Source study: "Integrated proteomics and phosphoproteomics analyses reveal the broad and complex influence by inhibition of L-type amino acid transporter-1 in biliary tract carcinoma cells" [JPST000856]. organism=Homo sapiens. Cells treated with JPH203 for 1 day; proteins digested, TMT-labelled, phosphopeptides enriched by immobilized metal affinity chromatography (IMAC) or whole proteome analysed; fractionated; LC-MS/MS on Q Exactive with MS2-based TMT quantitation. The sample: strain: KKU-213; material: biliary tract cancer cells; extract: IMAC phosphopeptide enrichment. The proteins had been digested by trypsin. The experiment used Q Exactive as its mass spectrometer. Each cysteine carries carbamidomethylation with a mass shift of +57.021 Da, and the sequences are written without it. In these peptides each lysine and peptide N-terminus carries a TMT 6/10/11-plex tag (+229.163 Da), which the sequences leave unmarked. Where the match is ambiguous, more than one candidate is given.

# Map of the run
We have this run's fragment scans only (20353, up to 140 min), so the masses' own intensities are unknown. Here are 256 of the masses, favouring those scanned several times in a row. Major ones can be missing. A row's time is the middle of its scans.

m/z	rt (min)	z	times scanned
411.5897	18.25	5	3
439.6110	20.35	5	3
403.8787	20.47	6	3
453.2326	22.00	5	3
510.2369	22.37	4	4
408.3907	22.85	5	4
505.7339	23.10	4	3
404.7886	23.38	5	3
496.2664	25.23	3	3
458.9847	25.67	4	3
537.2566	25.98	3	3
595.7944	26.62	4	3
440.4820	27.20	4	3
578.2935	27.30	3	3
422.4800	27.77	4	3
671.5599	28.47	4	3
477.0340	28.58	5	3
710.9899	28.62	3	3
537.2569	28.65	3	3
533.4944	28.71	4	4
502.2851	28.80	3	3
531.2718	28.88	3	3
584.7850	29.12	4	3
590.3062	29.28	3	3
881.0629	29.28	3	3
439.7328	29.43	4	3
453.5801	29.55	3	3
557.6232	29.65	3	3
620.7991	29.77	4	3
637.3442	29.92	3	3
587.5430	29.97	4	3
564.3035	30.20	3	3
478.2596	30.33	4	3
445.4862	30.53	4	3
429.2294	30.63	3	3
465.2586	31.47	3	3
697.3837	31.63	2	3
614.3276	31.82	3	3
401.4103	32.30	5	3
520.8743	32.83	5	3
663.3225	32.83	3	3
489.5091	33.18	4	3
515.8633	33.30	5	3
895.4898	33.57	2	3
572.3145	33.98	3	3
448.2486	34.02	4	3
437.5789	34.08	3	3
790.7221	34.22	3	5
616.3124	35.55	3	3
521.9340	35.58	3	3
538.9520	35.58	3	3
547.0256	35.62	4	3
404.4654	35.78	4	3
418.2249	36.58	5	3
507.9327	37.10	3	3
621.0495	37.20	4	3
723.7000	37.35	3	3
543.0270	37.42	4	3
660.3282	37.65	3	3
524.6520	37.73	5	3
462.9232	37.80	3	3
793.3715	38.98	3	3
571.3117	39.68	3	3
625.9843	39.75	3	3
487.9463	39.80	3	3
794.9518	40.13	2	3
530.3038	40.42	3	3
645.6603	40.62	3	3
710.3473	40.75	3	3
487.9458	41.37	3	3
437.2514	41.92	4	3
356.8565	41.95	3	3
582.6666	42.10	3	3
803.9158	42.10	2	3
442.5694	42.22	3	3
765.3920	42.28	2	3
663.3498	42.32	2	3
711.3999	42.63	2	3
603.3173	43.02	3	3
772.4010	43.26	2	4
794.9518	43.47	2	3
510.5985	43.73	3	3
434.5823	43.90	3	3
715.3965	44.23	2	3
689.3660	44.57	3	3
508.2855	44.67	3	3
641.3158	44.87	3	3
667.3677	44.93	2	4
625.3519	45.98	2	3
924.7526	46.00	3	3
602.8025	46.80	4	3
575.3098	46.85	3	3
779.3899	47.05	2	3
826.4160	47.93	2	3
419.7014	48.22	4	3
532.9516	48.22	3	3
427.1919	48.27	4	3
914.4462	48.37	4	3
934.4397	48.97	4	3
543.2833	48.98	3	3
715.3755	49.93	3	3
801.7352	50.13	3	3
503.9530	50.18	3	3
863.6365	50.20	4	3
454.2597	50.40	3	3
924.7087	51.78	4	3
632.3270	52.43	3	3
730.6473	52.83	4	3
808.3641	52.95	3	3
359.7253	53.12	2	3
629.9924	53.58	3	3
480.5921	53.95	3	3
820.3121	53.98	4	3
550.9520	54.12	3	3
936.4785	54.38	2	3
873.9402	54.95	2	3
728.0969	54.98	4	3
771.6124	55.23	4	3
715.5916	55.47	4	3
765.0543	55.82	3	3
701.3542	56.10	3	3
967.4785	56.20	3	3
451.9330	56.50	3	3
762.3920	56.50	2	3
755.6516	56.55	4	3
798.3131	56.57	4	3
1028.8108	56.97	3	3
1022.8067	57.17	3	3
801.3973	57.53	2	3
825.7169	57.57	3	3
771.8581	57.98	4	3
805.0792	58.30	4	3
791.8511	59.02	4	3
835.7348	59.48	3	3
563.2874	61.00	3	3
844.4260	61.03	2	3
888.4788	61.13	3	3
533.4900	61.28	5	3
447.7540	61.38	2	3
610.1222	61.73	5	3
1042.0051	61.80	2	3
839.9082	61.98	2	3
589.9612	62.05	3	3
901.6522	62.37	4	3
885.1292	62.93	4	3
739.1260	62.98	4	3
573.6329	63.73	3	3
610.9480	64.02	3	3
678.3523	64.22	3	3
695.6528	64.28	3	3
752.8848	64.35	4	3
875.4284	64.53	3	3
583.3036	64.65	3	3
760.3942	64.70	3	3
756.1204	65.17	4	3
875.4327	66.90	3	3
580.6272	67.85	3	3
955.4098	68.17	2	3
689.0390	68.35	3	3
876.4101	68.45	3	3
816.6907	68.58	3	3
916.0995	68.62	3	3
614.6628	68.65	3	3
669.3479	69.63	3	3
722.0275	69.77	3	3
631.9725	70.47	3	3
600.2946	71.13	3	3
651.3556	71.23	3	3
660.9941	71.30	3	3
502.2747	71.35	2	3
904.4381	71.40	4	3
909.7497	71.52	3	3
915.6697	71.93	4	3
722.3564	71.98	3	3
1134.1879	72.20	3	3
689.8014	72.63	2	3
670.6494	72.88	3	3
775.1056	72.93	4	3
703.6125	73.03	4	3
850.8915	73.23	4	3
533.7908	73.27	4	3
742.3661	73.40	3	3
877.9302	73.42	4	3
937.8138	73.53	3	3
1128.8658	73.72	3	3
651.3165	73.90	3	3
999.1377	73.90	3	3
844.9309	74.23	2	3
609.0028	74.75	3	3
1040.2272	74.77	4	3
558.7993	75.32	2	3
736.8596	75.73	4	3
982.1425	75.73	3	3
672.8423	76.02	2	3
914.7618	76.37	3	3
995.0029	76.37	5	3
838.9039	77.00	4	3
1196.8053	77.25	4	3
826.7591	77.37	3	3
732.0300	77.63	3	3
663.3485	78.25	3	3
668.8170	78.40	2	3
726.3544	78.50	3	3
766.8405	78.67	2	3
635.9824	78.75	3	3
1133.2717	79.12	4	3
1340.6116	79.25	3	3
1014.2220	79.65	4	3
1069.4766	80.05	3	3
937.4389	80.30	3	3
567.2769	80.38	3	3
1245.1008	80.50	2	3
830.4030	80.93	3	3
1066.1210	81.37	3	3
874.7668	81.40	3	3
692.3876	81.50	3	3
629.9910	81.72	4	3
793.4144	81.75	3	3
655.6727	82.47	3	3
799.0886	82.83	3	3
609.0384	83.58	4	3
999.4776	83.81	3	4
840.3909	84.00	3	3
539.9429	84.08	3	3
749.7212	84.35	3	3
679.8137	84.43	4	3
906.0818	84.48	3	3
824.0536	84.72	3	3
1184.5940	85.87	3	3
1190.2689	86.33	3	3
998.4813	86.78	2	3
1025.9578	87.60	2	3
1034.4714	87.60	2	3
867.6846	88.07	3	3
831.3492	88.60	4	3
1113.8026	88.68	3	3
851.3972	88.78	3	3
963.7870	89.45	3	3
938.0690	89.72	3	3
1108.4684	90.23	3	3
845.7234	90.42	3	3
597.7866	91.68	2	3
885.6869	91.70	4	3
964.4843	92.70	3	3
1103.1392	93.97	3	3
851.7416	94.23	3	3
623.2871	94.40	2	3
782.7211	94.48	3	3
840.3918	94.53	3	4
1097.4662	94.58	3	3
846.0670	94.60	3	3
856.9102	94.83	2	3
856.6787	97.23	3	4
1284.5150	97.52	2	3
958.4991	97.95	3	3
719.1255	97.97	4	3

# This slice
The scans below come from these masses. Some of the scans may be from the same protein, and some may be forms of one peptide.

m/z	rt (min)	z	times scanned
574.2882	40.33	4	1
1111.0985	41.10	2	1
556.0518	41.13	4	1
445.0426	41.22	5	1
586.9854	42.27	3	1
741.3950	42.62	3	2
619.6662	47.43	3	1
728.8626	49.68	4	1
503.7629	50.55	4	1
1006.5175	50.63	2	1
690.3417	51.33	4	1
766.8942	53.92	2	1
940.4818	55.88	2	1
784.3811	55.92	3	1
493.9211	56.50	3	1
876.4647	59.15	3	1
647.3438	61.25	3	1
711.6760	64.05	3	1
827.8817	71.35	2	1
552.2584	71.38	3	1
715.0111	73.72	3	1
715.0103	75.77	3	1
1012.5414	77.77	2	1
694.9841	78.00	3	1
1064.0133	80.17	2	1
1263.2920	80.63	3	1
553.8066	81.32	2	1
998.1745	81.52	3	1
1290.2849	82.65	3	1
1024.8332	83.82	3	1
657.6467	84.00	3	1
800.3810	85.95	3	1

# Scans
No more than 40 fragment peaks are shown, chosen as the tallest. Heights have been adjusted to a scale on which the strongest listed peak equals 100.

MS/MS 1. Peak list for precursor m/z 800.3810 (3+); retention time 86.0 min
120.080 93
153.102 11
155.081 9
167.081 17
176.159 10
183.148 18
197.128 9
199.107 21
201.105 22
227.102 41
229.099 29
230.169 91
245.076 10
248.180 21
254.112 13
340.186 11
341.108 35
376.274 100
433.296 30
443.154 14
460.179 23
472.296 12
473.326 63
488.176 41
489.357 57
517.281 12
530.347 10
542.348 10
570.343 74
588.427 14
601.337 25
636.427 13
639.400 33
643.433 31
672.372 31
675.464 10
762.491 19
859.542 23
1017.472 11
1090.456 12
Candidates:
- LEEAM(+15.99)S(+79.97)ELT(+79.97)MPSSVLK: 0.95
Source protein: Tetratricopeptide repeat protein 7A (TTC7A, Q9ULT0)
Marked peaks: y1+ +K at 376.274; y2+ +L at 489.357; y3+ +V at 588.427; y4+ +S at 675.464; y5+ +S at 762.491; y6+ +P at 859.542; b2+ +LE at 472.296; b3+ +E at 601.337; b4+ +A at 672.372; b7-H3PO4+ at 1017.472; whole tag at 230.169

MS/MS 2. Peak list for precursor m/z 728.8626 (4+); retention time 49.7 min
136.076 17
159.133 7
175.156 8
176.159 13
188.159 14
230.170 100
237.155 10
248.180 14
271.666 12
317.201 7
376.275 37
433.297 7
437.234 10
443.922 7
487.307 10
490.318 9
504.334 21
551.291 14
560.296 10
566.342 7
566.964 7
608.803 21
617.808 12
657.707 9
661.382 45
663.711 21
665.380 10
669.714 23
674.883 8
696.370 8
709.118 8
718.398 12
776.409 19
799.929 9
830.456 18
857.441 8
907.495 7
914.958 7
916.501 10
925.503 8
Candidates:
- SRSTTELDDY(+79.97)STNKN(+0.98)GNNK: 0.70
- SRS(+79.97)TTELDDYSTNKNGNNK picked at isotope +1: 0.10
Source protein: LIM domain only protein 7 (LMO7, Q8WWI1), if the peptide is right
Marked peaks (best match): y1+ +K at 376.275; y2+ +N at 490.318; y5+ +N(+0.98)GN at 776.409; y8++ +TNK at 674.883; y9++ +S at 718.398; b1+ +S at 317.201; b2++ +R at 237.155; b4+ +ST at 661.382; b8++ at 560.296; b9++ +D at 617.808; b3-H2O++ at 271.666; b6-H2O++ at 437.234; b8-H2O++ at 551.291; b9-H2O++ at 608.803; imm(Y) at 136.076; whole tag at 230.170

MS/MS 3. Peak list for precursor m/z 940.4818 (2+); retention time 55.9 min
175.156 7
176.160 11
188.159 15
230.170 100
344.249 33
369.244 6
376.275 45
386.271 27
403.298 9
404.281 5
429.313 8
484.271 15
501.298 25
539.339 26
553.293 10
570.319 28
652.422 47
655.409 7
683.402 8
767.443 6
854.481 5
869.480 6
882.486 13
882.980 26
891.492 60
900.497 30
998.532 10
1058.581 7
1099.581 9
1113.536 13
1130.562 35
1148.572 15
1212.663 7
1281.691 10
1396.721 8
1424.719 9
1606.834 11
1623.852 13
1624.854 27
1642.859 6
Candidates:
- RDS(+79.97)LTGSSDLYK: 0.99
Source protein: Pumilio homolog 1 (PUM1, Q14671)
Marked peaks: y1+ +K at 376.275; y2+ +Y at 539.339; y3+ +L at 652.422; y4+ +D at 767.443; y5+ +S at 854.481; y7+ +GS at 998.532; y8+ +T at 1099.581; y9+ +L at 1212.663; b1+ +R at 386.271; b2+ +D at 501.298; y10-H3PO4+ at 1281.691; y11-H3PO4+ at 1396.721; b2-NH3+ at 484.271; b3-H3PO4+ at 570.319; b4-H3PO4+ at 683.402; b9-H3PO4+ at 1130.562; p-H3PO4++ at 891.492; whole tag at 230.170

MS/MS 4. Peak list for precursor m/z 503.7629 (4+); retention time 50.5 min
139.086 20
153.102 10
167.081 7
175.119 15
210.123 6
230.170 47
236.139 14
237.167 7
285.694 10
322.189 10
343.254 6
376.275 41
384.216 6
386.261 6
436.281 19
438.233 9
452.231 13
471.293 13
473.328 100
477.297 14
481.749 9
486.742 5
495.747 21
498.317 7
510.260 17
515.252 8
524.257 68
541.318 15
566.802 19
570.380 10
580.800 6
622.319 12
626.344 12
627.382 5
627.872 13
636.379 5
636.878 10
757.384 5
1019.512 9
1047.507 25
Candidates:
- RQEMESGIT(+79.97)TPPK: 0.50
- RQEMESGITT(+79.97)PPK: 0.45
Localization is not certain.
Source protein: Neurofibromin (NF1, P21359)
Marked peaks (best match): y1+ +K at 376.275; y2+ +P at 473.328; y2++ at 237.167; y3+ +P at 570.380; y3++ at 285.694; b3++ +RQE at 322.189; b5++ +ME at 452.231; b6++ +S at 495.747; b7+ +G at 1047.507; b7++ at 524.257; b8++ +I at 580.800; b3-NH3+ at 626.344; b4-NH3+ at 757.384; b6-H2O++ at 486.742; b7-H2O++ at 515.252; b9-H3PO4++ at 622.319; a7+ at 1019.512; whole tag at 230.170

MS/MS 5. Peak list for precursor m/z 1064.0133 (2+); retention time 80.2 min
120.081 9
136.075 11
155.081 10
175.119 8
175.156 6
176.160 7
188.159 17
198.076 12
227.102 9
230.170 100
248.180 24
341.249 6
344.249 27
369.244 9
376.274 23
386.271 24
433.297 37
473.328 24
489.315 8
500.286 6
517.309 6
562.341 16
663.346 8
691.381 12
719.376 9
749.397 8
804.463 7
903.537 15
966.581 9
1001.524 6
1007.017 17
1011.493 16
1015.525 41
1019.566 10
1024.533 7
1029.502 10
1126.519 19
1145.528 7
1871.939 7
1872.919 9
Candidates:
- RMYS(+79.97)FDDVLEEGK: 0.99
Source protein: LIM domain only protein 7 (LMO7, Q8WWI1)
Marked peaks: y1+ +K at 376.274; y2+ +G at 433.297; y3+ +E at 562.341; y4+ +E at 691.381; y5+ +L at 804.463; y6+ +V at 903.537; b1+ +R at 386.271; b2+ +M at 517.309; y7-NH3+ at 1001.524; b2-NH3+ at 500.286; b3-NH3+ at 663.346; b4-H3PO4+ at 749.397; b6-H3PO4+ at 1011.493; b7-H3PO4+ at 1126.519; a2+ at 489.315; imm(F) at 120.081; imm(Y) at 136.075; whole tag at 230.170

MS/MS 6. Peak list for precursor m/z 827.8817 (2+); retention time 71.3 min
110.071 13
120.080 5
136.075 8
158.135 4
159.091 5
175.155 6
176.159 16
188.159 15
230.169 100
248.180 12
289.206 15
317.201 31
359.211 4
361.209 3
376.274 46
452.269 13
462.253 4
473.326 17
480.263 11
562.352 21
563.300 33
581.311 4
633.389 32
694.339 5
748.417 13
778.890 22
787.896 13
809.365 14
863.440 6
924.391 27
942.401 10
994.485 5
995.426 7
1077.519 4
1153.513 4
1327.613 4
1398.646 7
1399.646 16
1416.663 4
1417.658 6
Candidates:
- SYT(+79.97)MDDAWK: 0.99
Source protein: LIM domain only protein 7 (LMO7, Q8WWI1)
Marked peaks: y1+ +K at 376.274; y2+ +W at 562.352; y3+ +A at 633.389; y4+ +D at 748.417; y5+ +D at 863.440; y6+ +M at 994.485; b1+ +S at 317.201; b2+ +Y at 480.263; y7-H3PO4+ at 1077.519; b2-H2O+ at 462.253; b3-H3PO4+ at 563.300; b4-H3PO4+ at 694.339; b5-H3PO4+ at 809.365; b6-H3PO4+ at 924.391; b7-H3PO4+ at 995.426; a1+ at 289.206; a2+ at 452.269; p-H3PO4++ at 778.890; imm(Y) at 136.075; imm(W) at 159.091; whole tag at 230.169

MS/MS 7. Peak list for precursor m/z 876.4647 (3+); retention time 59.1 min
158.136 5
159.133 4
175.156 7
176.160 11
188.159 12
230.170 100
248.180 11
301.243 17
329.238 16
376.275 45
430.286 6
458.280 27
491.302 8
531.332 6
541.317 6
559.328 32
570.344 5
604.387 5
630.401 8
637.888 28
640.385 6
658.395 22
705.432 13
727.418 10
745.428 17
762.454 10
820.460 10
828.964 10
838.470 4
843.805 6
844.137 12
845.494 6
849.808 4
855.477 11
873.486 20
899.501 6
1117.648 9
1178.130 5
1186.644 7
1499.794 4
Candidates:
- VETVSQPSES(+79.97)PKDTIDK: 0.80
- VETVSQPS(+79.97)ESPKDTIDK: 0.20
Localization is not certain.
Source protein: Protein SCAF11 (SCAF11, Q99590)
Marked peaks (best match): y1+ +K at 376.275; y2+ +D at 491.302; y3+ +I at 604.387; y4+ +T at 705.432; y5+ +D at 820.460; y7++ +PK at 637.888; b1+ +V at 329.238; b2+ +E at 458.280; b3+ +T at 559.328; b4+ +V at 658.395; b5+ +S at 745.428; b6+ +Q at 873.486; y11-H3PO4++ at 828.964; b3-H2O+ at 541.317; b4-H2O+ at 640.385; b5-H2O+ at 727.418; b6-H2O+ at 855.477; a1+ at 301.243; a2+ at 430.286; a3+ at 531.332; a4+ at 630.401; a6+ at 845.494; p-H3PO4+++ at 843.805; int PKD at 570.344; int PKDTID at 899.501; whole tag at 230.170; p-H3PO4+++ isotope at 844.137

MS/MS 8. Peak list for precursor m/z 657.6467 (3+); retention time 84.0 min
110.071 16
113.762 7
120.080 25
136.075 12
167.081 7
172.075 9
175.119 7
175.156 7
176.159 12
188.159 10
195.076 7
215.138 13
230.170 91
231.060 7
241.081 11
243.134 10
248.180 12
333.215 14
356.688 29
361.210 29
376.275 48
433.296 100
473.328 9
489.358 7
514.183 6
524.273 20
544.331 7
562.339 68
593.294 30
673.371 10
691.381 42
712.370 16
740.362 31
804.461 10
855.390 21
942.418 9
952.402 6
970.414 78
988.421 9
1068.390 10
Against scan 5, this peptide measures about 156.09 Da lighter. Recurring here: that scan's y1+, y2+, y3+, y4+ and y5+. Shifted by that mass: that scan's b2+ to 361.210 (b1+ here).
Candidates:
- MYS(+79.97)FDDVLEEGK: 0.99
Source protein: LIM domain only protein 7 (LMO7, Q8WWI1)
Marked peaks: y1+ +K at 376.275; y2+ +G at 433.296; y3+ +E at 562.339; y4+ +E at 691.381; y5+ +L at 804.461; b1+ +M at 361.210; b2+ +Y at 524.273; b6+ at 1068.390; y3-H2O+ at 544.331; y4-H2O+ at 673.371; b3-H3PO4+ at 593.294; b4-H3PO4+ at 740.362; b5-H3PO4+ at 855.390; b6-H3PO4+ at 970.414; a1+ at 333.215; int LE-CO at 215.138; int DD at 231.060; int LE at 243.134; imm(F) at 120.080; imm(Y) at 136.075; whole tag at 230.170

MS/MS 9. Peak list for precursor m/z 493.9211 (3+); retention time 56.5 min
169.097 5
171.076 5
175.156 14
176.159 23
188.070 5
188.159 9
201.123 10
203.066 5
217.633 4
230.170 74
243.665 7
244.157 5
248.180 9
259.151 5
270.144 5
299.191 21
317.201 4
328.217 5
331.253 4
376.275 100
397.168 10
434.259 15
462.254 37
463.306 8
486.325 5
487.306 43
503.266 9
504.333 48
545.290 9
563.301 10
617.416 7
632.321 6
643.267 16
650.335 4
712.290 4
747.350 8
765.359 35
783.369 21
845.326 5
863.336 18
Candidates:
- S(+79.97)YTSDLQK: 0.98
Source protein: LIM domain only protein 7 (LMO7, Q8WWI1)
Marked peaks: y1+ +K at 376.275; y2+ +Q at 504.333; y3+ +L at 617.416; b1+ +S(+79.97) at 397.168; b5+ at 863.336; y2-H2O+ at 486.325; y2-NH3+ at 487.306; y2-NH3++ at 244.157; b2-H3PO4+ at 462.254; b3-H3PO4+ at 563.301; b3-H2O+ at 643.267; b4-H3PO4+ at 650.335; b5-H3PO4+ at 765.359; b5-H2O+ at 845.326; int SD at 203.066; whole tag at 230.170

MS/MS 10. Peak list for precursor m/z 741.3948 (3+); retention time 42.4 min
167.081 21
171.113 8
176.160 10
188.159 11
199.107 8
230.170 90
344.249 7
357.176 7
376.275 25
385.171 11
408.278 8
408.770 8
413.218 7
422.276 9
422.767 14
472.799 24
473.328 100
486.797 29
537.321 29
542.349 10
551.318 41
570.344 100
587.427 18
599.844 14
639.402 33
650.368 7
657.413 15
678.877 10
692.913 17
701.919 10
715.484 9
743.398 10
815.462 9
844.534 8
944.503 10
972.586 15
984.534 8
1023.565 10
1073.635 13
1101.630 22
Candidates:
- KQQ(+0.98)QEPT(+79.97)GEPSPK: 0.75
- KQQQ(+0.98)EPT(+79.97)GEPSPK: 0.05
- KQ(+0.98)QQEPT(+79.97)GEPSPK: 0.05
Source protein: High mobility group protein HMGI-C (HMGA2, P52926)
Marked peaks (best match): y1+ +K at 376.275; y2+ +P at 473.328; y4+ +PS at 657.413; b1+ +K at 587.427; b2+ +Q at 715.484; b3+ +Q(+0.98) at 844.534; b3++ at 422.767; b4+ +Q at 972.586; b4++ at 486.797; b5+ +E at 1101.630; b5++ at 551.318; b6++ +P at 599.844; y3-H2O+ at 542.349; y4-H2O+ at 639.402; y8-H3PO4+ at 1023.565; a5+ at 1073.635; whole tag at 230.170

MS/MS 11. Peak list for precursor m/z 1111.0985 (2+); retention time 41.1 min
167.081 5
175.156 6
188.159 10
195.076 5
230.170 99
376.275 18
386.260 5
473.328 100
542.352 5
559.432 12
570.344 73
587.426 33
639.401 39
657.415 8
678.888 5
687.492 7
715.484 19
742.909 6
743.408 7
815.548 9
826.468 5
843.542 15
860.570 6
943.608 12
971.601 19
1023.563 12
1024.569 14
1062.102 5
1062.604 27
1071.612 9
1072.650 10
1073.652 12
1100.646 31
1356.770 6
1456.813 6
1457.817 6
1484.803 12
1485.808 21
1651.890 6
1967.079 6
Candidates:
- KQQQEPTGEPS(+79.97)PK: 0.99
Source protein: High mobility group protein HMGI-C (HMGA2, P52926)
Marked peaks: y1+ +K at 376.275; y2+ +P at 473.328; b1+ +K at 587.426; b2+ +Q at 715.484; b3+ +Q at 843.542; b4+ +Q at 971.601; b5+ +E at 1100.646; b9+ at 1484.803; b9++ at 742.909; y3-H3PO4+ at 542.352; y4-H3PO4+ at 639.401; y8-H3PO4+ at 1023.563; a1+ at 559.432; a2+ at 687.492; a3+ at 815.548; a4+ at 943.608; a5+ at 1072.650; a9+ at 1456.813; p-H3PO4++ at 1062.102; whole tag at 230.170; b9++ isotope at 743.408; y8-H3PO4+ isotope at 1024.569; a5+ isotope at 1073.652; a9+ isotope at 1457.817; b9+ isotope at 1485.808

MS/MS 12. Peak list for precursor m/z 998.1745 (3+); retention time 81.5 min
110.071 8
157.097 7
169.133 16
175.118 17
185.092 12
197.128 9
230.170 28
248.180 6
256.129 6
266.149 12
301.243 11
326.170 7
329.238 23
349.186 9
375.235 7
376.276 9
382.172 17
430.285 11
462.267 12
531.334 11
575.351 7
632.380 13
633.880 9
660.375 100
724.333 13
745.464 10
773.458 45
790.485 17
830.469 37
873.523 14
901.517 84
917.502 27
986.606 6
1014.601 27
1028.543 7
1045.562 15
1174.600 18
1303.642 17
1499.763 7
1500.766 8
Candidates:
- VTTEIQLPSQS(+79.97)PVEEQSPASLSSLR: 0.75
- VTTEIQLPS(+79.97)QSPVEEQSPASLSSLR: 0.25
Localization is not certain.
Source protein: LIM domain only protein 7 (LMO7, Q8WWI1)
Marked peaks (best match): y1+ +R at 175.118; y3+ +SL at 375.235; y4+ +S at 462.267; y5+ +L at 575.351; y8+ +PAS at 830.469; y9+ +S at 917.502; y10+ +Q at 1045.562; y11+ +E at 1174.600; y12+ +E at 1303.642; y14+ +PV at 1499.763; b1+ +V at 329.238; b2+ +T at 430.285; b3+ +T at 531.334; b4+ +E at 660.375; b5+ +I at 773.458; b6+ +Q at 901.517; b7+ +L at 1014.601; y10-NH3+ at 1028.543; a1+ at 301.243; a4+ at 632.380; a5+ at 745.464; a6+ at 873.523; a7+ at 986.606; int PS-CO at 157.097; int PV-CO at 169.133; int PS at 185.092; int PV at 197.128; int SPA at 256.129; int PVE at 326.170; whole tag at 230.170; y14+ isotope at 1500.766

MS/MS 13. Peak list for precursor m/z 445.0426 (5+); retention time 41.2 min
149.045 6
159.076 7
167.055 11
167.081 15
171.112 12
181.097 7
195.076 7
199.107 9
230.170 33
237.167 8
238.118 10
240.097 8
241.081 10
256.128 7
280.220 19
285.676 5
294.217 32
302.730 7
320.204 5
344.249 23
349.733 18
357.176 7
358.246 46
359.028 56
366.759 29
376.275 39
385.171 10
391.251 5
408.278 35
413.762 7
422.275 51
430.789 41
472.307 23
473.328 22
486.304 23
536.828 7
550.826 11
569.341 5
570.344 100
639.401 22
Candidates:
- KQQQEPTGEPS(+79.97)PK: 0.98
Source protein: High mobility group protein HMGI-C (HMGA2, P52926)
Marked peaks: y1+ +K at 376.275; y2+ +P at 473.328; y2++ at 237.167; b1++ +K at 294.217; b2++ +Q at 358.246; b3++ +Q at 422.275; b4++ +Q at 486.304; b5++ +E at 550.826; y4-H3PO4+ at 639.401; y4-H3PO4++ at 320.204; b2-NH3++ at 349.733; b3-NH3++ at 413.762; int PTG-H2O at 238.118; int PTG at 256.128; int EPTG at 385.171; whole tag at 230.170

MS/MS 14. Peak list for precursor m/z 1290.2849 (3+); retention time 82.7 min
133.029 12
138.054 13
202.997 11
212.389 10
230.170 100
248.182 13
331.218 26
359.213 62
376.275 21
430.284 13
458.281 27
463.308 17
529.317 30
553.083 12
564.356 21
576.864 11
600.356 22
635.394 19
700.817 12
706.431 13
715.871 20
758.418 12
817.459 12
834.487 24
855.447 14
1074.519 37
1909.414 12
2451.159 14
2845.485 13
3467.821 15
Candidates:
- EVAATEEDVTRLPS(+79.97)PTS(+79.97)PFSSLSQDQAATSK picked at isotope +1: 0.40
- EVAATEEDVTRLPS(+79.97)PTSPFSSLS(+79.97)QDQAATSK picked at isotope +1: 0.15
- EVAATEEDVTRLPS(+79.97)PTSPFSS(+79.97)LSQDQAATSK picked at isotope +1: 0.10
- EVAATEEDVTRLPS(+79.97)PTSPFS(+79.97)SLSQDQAATSK picked at isotope +1: 0.10
Localization is not certain.
Source protein: LIM domain only protein 7 (LMO7, Q8WWI1), if the peptide is right
Marked peaks (best match): y1+ +K at 376.275; y2+ +S at 463.308; y3+ +T at 564.356; y4+ +A at 635.394; y5+ +A at 706.431; y6+ +Q at 834.487; b1+ +E at 359.213; b2+ +V at 458.281; b3+ +A at 529.317; b4+ +A at 600.356; b8+ at 1074.519; b11++ +VTR at 715.871; y6-NH3+ at 817.459; b14-H3PO4++ at 855.447; a1+ at 331.218; a2+ at 430.284; whole tag at 230.170

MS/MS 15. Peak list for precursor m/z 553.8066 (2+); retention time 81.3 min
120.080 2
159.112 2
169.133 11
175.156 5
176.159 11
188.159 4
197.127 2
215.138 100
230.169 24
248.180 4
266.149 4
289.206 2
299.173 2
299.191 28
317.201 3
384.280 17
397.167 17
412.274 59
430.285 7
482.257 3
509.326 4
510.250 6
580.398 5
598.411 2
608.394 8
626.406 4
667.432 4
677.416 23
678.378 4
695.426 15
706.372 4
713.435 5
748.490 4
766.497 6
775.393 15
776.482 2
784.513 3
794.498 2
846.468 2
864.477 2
Candidates:
- S(+79.97)LPVSVPV: 0.98
Source protein: Proline-rich AKT1 substrate 1 (AKT1S1, Q96B36)
Marked peaks: y2+ +PV at 215.138; b1+ +S(+79.97) at 397.167; b2+ +L at 510.250; b4+ +PV at 706.372; y2-H2O+ at 197.127; b2-H3PO4+ at 412.274; b3-H3PO4+ at 509.326; b4-H3PO4+ at 608.394; b5-H3PO4+ at 695.426; b5-H2O+ at 775.393; b6-H3PO4+ at 794.498; a2+ at 482.257; a4+ at 678.378; whole tag at 230.169

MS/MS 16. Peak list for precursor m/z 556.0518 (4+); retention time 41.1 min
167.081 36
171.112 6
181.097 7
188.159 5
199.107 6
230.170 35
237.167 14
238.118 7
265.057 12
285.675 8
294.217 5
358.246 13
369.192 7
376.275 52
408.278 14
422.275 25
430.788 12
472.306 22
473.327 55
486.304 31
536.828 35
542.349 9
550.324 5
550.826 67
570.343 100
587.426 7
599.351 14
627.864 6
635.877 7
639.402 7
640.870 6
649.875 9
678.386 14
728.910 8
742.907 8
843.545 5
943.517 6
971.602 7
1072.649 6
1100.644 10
The same neutral mass as scan 13, in a different charge state and at about the same time. Shared peaks include scan 13's b1++, b2++, b3++, b4++, b5++, y1+, y2+ and y2++.
Candidates:
- KQQQEPTGEPS(+79.97)PK: 0.99
Source protein: High mobility group protein HMGI-C (HMGA2, P52926)
Marked peaks: y1+ +K at 376.275; y2+ +P at 473.327; y2++ at 237.167; y4++ +PS(+79.97) at 369.192; b1+ +K at 587.426; b1++ at 294.217; b2++ +Q at 358.246; b3+ +Q at 843.545; b3++ at 422.275; b4+ +Q at 971.602; b4++ at 486.304; b5+ +E at 1100.644; b5++ at 550.826; b6++ +P at 599.351; b7++ +T at 649.875; b8++ +G at 678.386; b9++ +E at 742.907; y3-H3PO4+ at 542.349; y4-H3PO4+ at 639.402; b7-H2O++ at 640.870; a5+ at 1072.649; int PT-CO at 171.112; int PT-H2O at 181.097; int PT at 199.107; int PS(+79.97) at 265.057; whole tag at 230.170

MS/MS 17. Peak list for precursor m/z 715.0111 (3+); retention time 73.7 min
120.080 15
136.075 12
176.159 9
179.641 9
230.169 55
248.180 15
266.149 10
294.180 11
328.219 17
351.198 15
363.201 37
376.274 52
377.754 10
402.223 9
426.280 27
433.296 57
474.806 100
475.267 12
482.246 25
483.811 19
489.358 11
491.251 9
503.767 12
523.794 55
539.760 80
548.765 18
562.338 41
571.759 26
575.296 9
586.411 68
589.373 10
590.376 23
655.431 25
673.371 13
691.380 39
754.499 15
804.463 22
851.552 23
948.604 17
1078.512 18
Compared with scan 5, this peptide measures about 16.00 Da heavier. The peaks in common include scan 5's y1+, y2+, y3+, y4+ and y5+.
Candidates:
- RM(+15.99)YS(+79.97)FDDVLEEGK: 0.90
- RM(+15.99)Y(+79.97)SFDDVLEEGK: 0.05
Localization is not certain.
Source protein: LIM domain only protein 7 (LMO7, Q8WWI1)
Marked peaks (best match): y1+ +K at 376.274; y2+ +G at 433.296; y3+ +E at 562.338; y4+ +E at 691.380; y5+ +L at 804.463; y4-H2O+ at 673.371; b7-H3PO4++ at 571.759; imm(F) at 120.080; imm(Y) at 136.075; whole tag at 230.169

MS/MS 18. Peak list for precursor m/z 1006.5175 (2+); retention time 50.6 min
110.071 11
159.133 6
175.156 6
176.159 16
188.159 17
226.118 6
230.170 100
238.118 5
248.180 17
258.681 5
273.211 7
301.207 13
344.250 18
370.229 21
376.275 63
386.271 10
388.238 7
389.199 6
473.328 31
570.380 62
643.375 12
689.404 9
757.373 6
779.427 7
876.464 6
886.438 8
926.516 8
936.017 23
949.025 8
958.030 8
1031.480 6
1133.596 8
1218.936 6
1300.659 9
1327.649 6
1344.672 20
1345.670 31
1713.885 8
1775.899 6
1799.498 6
Candidates:
- RQEMESGITT(+79.97)PPK: 0.45
- RQEMES(+79.97)GITTPPK: 0.30
- RQEMESGIT(+79.97)TPPK: 0.10
Localization is not certain.
Source protein: Neurofibromin (NF1, P21359)
Marked peaks (best match): y1+ +K at 376.275; y2+ +P at 473.328; y3+ +P at 570.380; b1+ +R at 386.271; b3+ +QE at 643.375; b10-H3PO4+ at 1344.672; whole tag at 230.170; b10-H3PO4+ isotope at 1345.670

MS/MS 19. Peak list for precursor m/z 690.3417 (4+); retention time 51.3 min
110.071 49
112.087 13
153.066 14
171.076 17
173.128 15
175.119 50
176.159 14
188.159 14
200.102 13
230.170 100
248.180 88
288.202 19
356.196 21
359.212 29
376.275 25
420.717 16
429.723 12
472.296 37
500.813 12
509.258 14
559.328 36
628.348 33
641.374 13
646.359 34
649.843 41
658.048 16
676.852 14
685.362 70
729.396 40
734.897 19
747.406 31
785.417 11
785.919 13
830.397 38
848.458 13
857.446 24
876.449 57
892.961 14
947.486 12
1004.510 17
Candidates:
- ELSSTEAGSTVAGAALRPSHHS(+79.97)QR: 0.90
- ELSSTEAGSTVAGAALRPS(+79.97)HHSQR: 0.10
Localization is not certain.
Source protein: FK506-binding protein 15 (FKBP15, Q5T1M5)
Marked peaks (best match): y1+ +R at 175.119; b1+ +E at 359.212; b2+ +L at 472.296; b3+ +S at 559.328; b4+ +S at 646.359; b5+ +T at 747.406; b6+ +E at 876.449; b7+ +A at 947.486; b8+ +G at 1004.510; y4-H3PO4+ at 509.258; y7-H3PO4+ at 830.397; y12-H3PO4++ at 649.843; y13-H3PO4++ at 685.362; y14-H3PO4++ at 734.897; y15-H3PO4++ at 785.417; y17-H3PO4++ at 857.446; y18-H3PO4++ at 892.961; b4-H2O+ at 628.348; b5-H2O+ at 729.396; a6+ at 848.458; int AGA at 200.102; imm(H) at 110.071; imm(R-NH3) at 112.087; whole tag at 230.170; y15-H3PO4++ isotope at 785.919

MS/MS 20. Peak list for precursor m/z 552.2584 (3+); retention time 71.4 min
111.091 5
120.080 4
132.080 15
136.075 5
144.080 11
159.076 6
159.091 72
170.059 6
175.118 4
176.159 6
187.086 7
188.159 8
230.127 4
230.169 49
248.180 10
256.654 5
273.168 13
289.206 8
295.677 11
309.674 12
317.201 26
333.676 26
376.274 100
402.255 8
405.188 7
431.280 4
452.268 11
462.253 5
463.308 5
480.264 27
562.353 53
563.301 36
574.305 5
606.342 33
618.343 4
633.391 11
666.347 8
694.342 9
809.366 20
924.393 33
The same neutral mass as scan 6, in a different charge state and at about the same time. Shared peaks include that scan's b1+, b2+, y1+, y2+ and y3+.
Candidates:
- SYT(+79.97)MDDAWK: 0.99
Source protein: LIM domain only protein 7 (LMO7, Q8WWI1)
Marked peaks: y1+ +K at 376.274; y2+ +W at 562.353; y3+ +A at 633.391; b1+ +S at 317.201; b2+ +Y at 480.264; y2-NH3++ at 273.168; b2-H2O+ at 462.253; b3-H3PO4+ at 563.301; b4-H3PO4+ at 694.342; b5-H3PO4+ at 809.366; b6-H3PO4+ at 924.393; a1+ at 289.206; a2+ at 452.268; imm(Y) at 136.075; imm(W) at 159.091; whole tag at 230.169

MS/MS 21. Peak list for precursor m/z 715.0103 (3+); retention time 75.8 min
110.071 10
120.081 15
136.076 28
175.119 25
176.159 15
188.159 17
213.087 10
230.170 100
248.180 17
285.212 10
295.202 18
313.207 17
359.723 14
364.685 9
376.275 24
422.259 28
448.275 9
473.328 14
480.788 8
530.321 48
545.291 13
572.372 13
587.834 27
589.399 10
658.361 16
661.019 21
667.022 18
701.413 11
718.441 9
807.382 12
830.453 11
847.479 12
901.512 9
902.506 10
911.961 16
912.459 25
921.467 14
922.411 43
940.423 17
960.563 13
Candidates:
- M(+15.99)Y(+79.97)SFDDVLEEGKR: 0.70
- M(+15.99)YS(+79.97)FDDVLEEGKR: 0.30
Localization is not certain.
Source protein: LIM domain only protein 7 (LMO7, Q8WWI1)
Marked peaks (best match): y1+ +R at 175.119; y3+ +GK at 589.399; y3++ at 295.202; y4+ +E at 718.441; y4++ at 359.723; y5+ +E at 847.479; y6+ +L at 960.563; y6++ at 480.788; y7++ +V at 530.321; y8++ +D at 587.834; y3-NH3+ at 572.372; y4-NH3+ at 701.413; y5-NH3+ at 830.453; imm(F) at 120.081; imm(Y) at 136.076; whole tag at 230.170

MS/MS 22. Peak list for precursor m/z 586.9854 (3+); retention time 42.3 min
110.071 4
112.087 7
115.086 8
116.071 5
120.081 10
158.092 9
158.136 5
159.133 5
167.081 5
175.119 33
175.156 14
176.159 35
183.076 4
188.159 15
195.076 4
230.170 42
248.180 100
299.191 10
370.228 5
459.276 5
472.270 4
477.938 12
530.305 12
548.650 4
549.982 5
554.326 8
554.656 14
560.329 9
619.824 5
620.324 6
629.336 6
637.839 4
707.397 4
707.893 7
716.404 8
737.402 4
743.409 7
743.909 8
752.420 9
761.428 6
Candidates: none found

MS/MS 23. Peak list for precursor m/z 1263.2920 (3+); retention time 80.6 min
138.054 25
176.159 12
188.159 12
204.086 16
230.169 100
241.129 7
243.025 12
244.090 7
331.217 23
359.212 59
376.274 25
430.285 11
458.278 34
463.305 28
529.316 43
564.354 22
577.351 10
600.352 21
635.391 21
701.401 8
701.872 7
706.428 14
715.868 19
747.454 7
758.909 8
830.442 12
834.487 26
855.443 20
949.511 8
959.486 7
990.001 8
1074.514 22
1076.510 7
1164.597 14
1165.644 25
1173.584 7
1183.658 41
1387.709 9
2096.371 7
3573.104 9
Candidates:
- EVAATEEDVTRLPS(+79.97)PTSPFSSLSQDQAATSK: 0.90
- EVAATEEDVTRLPSPTS(+79.97)PFSSLSQDQAATSK: 0.05
Localization is not certain.
Source protein: LIM domain only protein 7 (LMO7, Q8WWI1)
Marked peaks (best match): y1+ +K at 376.274; y2+ +S at 463.305; y3+ +T at 564.354; y4+ +A at 635.391; y5+ +A at 706.428; y6+ +Q at 834.487; y7+ +D at 949.511; y9+ +SQ at 1164.597; b1+ +E at 359.212; b2+ +V at 458.278; b3+ +A at 529.316; b4+ +A at 600.352; b5+ +T at 701.401; b6+ +E at 830.442; b7+ +E at 959.486; b8+ +D at 1074.514; b9+ +V at 1173.584; b11++ +TR at 715.868; b14-H3PO4++ at 855.443; a1+ at 331.217; a2+ at 430.285; int QD at 244.090; whole tag at 230.169

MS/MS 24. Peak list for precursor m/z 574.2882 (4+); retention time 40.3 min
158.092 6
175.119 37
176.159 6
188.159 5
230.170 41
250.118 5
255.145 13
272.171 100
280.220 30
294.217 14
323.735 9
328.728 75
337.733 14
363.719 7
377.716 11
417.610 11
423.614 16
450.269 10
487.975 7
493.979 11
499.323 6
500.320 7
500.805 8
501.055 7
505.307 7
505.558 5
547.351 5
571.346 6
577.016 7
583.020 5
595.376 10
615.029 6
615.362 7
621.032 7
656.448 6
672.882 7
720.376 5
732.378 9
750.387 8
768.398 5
Candidates: unidentified

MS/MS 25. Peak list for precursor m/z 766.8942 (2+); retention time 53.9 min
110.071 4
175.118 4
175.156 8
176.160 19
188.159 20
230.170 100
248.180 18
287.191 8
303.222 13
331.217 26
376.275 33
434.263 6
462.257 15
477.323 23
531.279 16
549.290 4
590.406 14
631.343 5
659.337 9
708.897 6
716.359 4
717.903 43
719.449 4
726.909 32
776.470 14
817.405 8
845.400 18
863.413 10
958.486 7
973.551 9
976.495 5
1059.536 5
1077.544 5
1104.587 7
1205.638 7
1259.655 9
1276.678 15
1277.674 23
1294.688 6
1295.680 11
Candidates:
- TMS(+79.97)QGEITK: 0.99
Source protein: Unconventional myosin-IXa (MYO9A, B2RTY4)
Marked peaks: y1+ +K at 376.275; y2+ +T at 477.323; y3+ +I at 590.406; y4+ +E at 719.449; y5+ +G at 776.470; b1+ +T at 331.217; b2+ +M at 462.257; y7-H3PO4+ at 973.551; y8-H3PO4+ at 1104.587; b3-H3PO4+ at 531.279; b4-H3PO4+ at 659.337; b5-H3PO4+ at 716.359; b6-H3PO4+ at 845.400; b7-H3PO4+ at 958.486; b8-H3PO4+ at 1059.536; a1+ at 303.222; a2+ at 434.263; p-H3PO4++ at 717.903; whole tag at 230.170

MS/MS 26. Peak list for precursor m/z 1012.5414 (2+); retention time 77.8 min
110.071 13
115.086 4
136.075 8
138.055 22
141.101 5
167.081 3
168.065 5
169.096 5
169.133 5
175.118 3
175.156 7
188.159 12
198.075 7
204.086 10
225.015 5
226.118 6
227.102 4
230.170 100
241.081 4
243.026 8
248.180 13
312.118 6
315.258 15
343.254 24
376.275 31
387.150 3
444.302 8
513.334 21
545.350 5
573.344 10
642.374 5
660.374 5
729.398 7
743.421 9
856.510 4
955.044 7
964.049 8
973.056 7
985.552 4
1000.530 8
Candidates:
- ITESS(+79.97)LVEITEHK: 0.95
Source protein: Protein SCAF11 (SCAF11, Q99590)
Marked peaks: y1+ +K at 376.275; y2+ +H at 513.334; y3+ +E at 642.374; y4+ +T at 743.421; y5+ +I at 856.510; y6+ +E at 985.552; b1+ +I at 343.254; b2+ +T at 444.302; b3+ +E at 573.344; b4+ +S at 660.374; b5-H3PO4+ at 729.398; a1+ at 315.258; a3+ at 545.350; imm(H) at 110.071; whole tag at 230.170

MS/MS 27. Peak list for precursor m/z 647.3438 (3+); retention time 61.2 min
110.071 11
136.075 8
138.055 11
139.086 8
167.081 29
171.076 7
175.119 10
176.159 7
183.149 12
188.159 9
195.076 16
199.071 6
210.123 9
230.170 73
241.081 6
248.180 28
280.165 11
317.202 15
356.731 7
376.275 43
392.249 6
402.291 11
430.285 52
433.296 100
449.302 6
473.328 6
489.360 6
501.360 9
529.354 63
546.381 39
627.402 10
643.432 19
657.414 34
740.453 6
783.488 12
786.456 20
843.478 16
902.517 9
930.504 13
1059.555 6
Candidates:
- SLVQEGSEAS(+79.97)PIGK: 0.99
Source protein: Ribosomal biogenesis protein LAS1L (LAS1L, Q9Y4W2)
Marked peaks: y1+ +K at 376.275; y2+ +G at 433.296; y3+ +I at 546.381; y4+ +P at 643.432; b1+ +S at 317.202; b2+ +L at 430.285; b3+ +V at 529.354; b4+ +Q at 657.414; b5+ +E at 786.456; b6+ +G at 843.478; b7+ +S at 930.504; b8+ +E at 1059.555; y5-H3PO4++ at 356.731; y6-H3PO4+ at 783.488; y6-H3PO4++ at 392.249; a2+ at 402.291; a3+ at 501.360; a7+ at 902.517; whole tag at 230.170

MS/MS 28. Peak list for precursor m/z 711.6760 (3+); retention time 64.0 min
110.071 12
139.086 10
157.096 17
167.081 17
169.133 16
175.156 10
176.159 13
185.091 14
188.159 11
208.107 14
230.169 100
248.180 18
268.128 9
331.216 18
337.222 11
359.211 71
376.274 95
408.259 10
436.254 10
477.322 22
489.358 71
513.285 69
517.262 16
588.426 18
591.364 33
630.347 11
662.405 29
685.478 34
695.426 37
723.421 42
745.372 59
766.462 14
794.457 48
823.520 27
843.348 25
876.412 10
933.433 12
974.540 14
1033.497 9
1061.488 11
Candidates:
- SMS(+79.97)LDMGQPSQANTK: 0.85
- S(+79.97)MSLDMGQPSQANTK: 0.15
Localization is not certain.
Source protein: Neurofibromin (NF1, P21359)
Marked peaks (best match): y1+ +K at 376.274; y2+ +T at 477.322; y3+ +N at 591.364; y4+ +A at 662.405; y7+ +PSQ at 974.540; b5+ at 843.348; b3-H3PO4+ at 517.262; b4-H3PO4+ at 630.347; b5-H3PO4+ at 745.372; b6-H3PO4+ at 876.412; b7-H3PO4+ at 933.433; b8-H3PO4+ at 1061.488; whole tag at 230.169

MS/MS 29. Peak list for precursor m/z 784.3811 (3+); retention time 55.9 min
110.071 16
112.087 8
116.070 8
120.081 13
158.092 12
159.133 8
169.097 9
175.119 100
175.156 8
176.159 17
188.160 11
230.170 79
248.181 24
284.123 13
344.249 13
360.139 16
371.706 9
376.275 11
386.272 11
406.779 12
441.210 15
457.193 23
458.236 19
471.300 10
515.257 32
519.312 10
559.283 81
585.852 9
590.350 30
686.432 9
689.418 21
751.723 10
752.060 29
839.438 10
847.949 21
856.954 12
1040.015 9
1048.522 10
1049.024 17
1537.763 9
Candidates:
- RKS(+79.97)EQEFSFDTPADR: 0.90
Source protein: Protein SCAF11 (SCAF11, Q99590)
Marked peaks: y1+ +R at 175.119; y4+ +PAD at 458.236; y5+ +T at 559.283; b1+ +R at 386.272; y1-NH3+ at 158.092; y4-NH3+ at 441.210; b3-H3PO4++ at 406.779; b4-H3PO4++ at 471.300; b10-H3PO4++ at 847.949; p-H3PO4+++ at 751.723; int PA at 169.097; int PAD at 284.123; imm(R-NH3) at 112.087; imm(F) at 120.081; whole tag at 230.170

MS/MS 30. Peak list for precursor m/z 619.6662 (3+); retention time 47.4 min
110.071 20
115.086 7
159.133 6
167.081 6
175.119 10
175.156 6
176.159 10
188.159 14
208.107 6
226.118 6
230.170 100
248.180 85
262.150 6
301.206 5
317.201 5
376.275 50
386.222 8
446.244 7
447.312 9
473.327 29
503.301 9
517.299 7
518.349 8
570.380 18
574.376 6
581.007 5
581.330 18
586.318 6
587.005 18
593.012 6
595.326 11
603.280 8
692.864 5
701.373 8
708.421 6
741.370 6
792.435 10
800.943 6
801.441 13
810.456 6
Candidates:
- ERENLMGS(+79.97)VRK: 0.45
Source protein: Golgi SNAP receptor complex member 1 (GOSR1, O95249), if the peptide is right
Marked peaks: y1+ +K at 376.275; b10++ at 741.370; p-H3PO4+++ at 587.005; whole tag at 230.170

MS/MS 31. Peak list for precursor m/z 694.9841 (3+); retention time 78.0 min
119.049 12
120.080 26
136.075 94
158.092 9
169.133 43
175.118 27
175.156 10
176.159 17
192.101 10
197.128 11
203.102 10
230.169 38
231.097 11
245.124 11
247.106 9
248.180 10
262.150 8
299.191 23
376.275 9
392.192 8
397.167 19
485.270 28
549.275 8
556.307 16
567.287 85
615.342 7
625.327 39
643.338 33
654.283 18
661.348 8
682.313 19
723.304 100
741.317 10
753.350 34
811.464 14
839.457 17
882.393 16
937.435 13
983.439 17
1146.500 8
Candidates:
- S(+79.97)WASPVYTEADGTFSR: 0.99
Source protein: a variant or close relative of LIM domain only protein 7 (LMO7, Q8WWI1)
Marked peaks: y1+ +R at 175.118; y2+ +S at 262.150; y5+ +GTF at 567.287; y6+ +D at 682.313; y7+ +A at 753.350; y8+ +E at 882.393; y9+ +T at 983.439; y10+ +Y at 1146.500; b1+ +S(+79.97) at 397.167; b3+ +WA at 654.283; b4+ +S at 741.317; b6+ +PV at 937.435; y1-NH3+ at 158.092; y2-NH3+ at 245.124; y3-NH3+ at 392.192; y5-H2O+ at 549.275; b2-H3PO4+ at 485.270; b3-H3PO4+ at 556.307; b4-H3PO4+ at 643.338; b4-H2O+ at 723.304; b6-H3PO4+ at 839.457; int PV-CO at 169.133; int PV at 197.128; int TE-CO at 203.102; int TE at 231.097; imm(F) at 120.080; imm(Y) at 136.075; whole tag at 230.169

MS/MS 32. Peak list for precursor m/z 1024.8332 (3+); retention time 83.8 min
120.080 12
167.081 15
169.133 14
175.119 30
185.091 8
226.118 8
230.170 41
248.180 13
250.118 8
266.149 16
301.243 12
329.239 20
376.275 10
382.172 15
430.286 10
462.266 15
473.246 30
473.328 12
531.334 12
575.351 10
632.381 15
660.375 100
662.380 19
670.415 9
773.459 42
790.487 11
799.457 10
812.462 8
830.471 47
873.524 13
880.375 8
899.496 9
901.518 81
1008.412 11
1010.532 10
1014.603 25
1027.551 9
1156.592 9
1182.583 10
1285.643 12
Candidates:
- VTTEIQLPSQS(+79.97)PVEEQS(+79.97)PASLSSLR: 0.70
- VTTEIQLPS(+79.97)QSPVEEQS(+79.97)PASLSSLR: 0.25
Localization is not certain.
Source protein: LIM domain only protein 7 (LMO7, Q8WWI1)
Marked peaks (best match): y1+ +R at 175.119; y4+ +SSL at 462.266; y5+ +L at 575.351; y6+ +S at 662.380; y8+ +PA at 830.471; b1+ +V at 329.239; b2+ +T at 430.286; b3+ +T at 531.334; b4+ +E at 660.375; b5+ +I at 773.459; b6+ +Q at 901.518; b7+ +L at 1014.603; y8-H2O+ at 812.462; y9-H3PO4+ at 899.496; y10-H3PO4+ at 1027.551; y11-H3PO4+ at 1156.592; y12-H3PO4+ at 1285.643; a1+ at 301.243; a4+ at 632.381; a6+ at 873.524; int PS-H2O at 167.081; int PS at 185.091; whole tag at 230.170

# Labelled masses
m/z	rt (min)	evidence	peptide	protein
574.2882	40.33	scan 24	unassigned	-
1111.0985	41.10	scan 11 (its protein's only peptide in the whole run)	KQQQEPTGEPS(+79.97)PK	HMGA2 (rests on one peptide)
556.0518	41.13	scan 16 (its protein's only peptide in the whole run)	KQQQEPTGEPS(+79.97)PK	HMGA2 (rests on one peptide)
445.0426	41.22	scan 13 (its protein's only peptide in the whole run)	KQQQEPTGEPS(+79.97)PK	HMGA2 (rests on one peptide)
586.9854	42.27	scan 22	unassigned	-
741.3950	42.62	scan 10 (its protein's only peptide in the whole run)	KQQ(+0.98)QEPT(+79.97)GEPSPK (uncertain)	HMGA2 (rests on one peptide)
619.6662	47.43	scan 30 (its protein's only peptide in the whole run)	ERENLMGS(+79.97)VRK (only a guess)	GOSR1, if the peptide is right (rests on one peptide)
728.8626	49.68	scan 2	SRSTTELDDY(+79.97)STNKN(+0.98)GNNK (uncertain)	LMO7, if the peptide is right
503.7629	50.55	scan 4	RQEMESGIT(+79.97)TPPK (site uncertain)	NF1
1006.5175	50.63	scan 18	RQEMESGITT(+79.97)PPK (site uncertain)	NF1
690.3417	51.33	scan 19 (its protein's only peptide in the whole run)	ELSSTEAGSTVAGAALRPSHHS(+79.97)QR (site uncertain)	FKBP15 (rests on one peptide)
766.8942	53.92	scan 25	TMS(+79.97)QGEITK	MYO9A
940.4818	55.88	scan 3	RDS(+79.97)LTGSSDLYK	PUM1
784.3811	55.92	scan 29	RKS(+79.97)EQEFSFDTPADR	SCAF11
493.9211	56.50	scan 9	S(+79.97)YTSDLQK	LMO7
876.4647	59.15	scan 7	VETVSQPSES(+79.97)PKDTIDK (site uncertain)	SCAF11
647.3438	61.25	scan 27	SLVQEGSEAS(+79.97)PIGK	LAS1L
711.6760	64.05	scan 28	SMS(+79.97)LDMGQPSQANTK (site uncertain)	NF1
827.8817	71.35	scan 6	SYT(+79.97)MDDAWK	LMO7
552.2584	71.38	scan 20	SYT(+79.97)MDDAWK	LMO7
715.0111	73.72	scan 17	RM(+15.99)YS(+79.97)FDDVLEEGK (site uncertain)	LMO7
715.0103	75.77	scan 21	M(+15.99)Y(+79.97)SFDDVLEEGKR (site uncertain)	LMO7
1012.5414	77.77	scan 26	ITESS(+79.97)LVEITEHK	SCAF11
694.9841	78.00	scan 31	S(+79.97)WASPVYTEADGTFSR	a variant or close relative of LMO7
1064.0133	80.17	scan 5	RMYS(+79.97)FDDVLEEGK	LMO7
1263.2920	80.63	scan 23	EVAATEEDVTRLPS(+79.97)PTSPFSSLSQDQAATSK (site uncertain)	LMO7
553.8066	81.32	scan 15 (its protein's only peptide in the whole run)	S(+79.97)LPVSVPV	AKT1S1 (rests on one peptide)
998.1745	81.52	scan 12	VTTEIQLPSQS(+79.97)PVEEQSPASLSSLR (site uncertain)	LMO7
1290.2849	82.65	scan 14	EVAATEEDVTRLPS(+79.97)PTS(+79.97)PFSSLSQDQAATSK picked at isotope +1 (only a guess)	LMO7, if the peptide is right
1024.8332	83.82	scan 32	VTTEIQLPSQS(+79.97)PVEEQS(+79.97)PASLSSLR (site uncertain)	LMO7
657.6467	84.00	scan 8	MYS(+79.97)FDDVLEEGK	LMO7
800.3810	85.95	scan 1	LEEAM(+15.99)S(+79.97)ELT(+79.97)MPSSVLK	TTC7A

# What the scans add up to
- Scans 4, 18 and 28: 2 peptides of Neurofibromin (NF1, P21359). These scans cover residues 2521-2535 and 2556-2568 of its 2839 residues.
- Scans 5, 6, 8, 9, 12, 17, 20, 21, 23, 31 and 32: 8 peptides of LIM domain only protein 7 (LMO7, Q8WWI1) or of its close relatives. Scans 2 and 14 may belong here too.
- Scans 7, 26 and 29: 3 peptides of Protein SCAF11 (SCAF11, Q99590). These scans cover residues 584-596, 767-783 and 1125-1139 of its 1463 residues.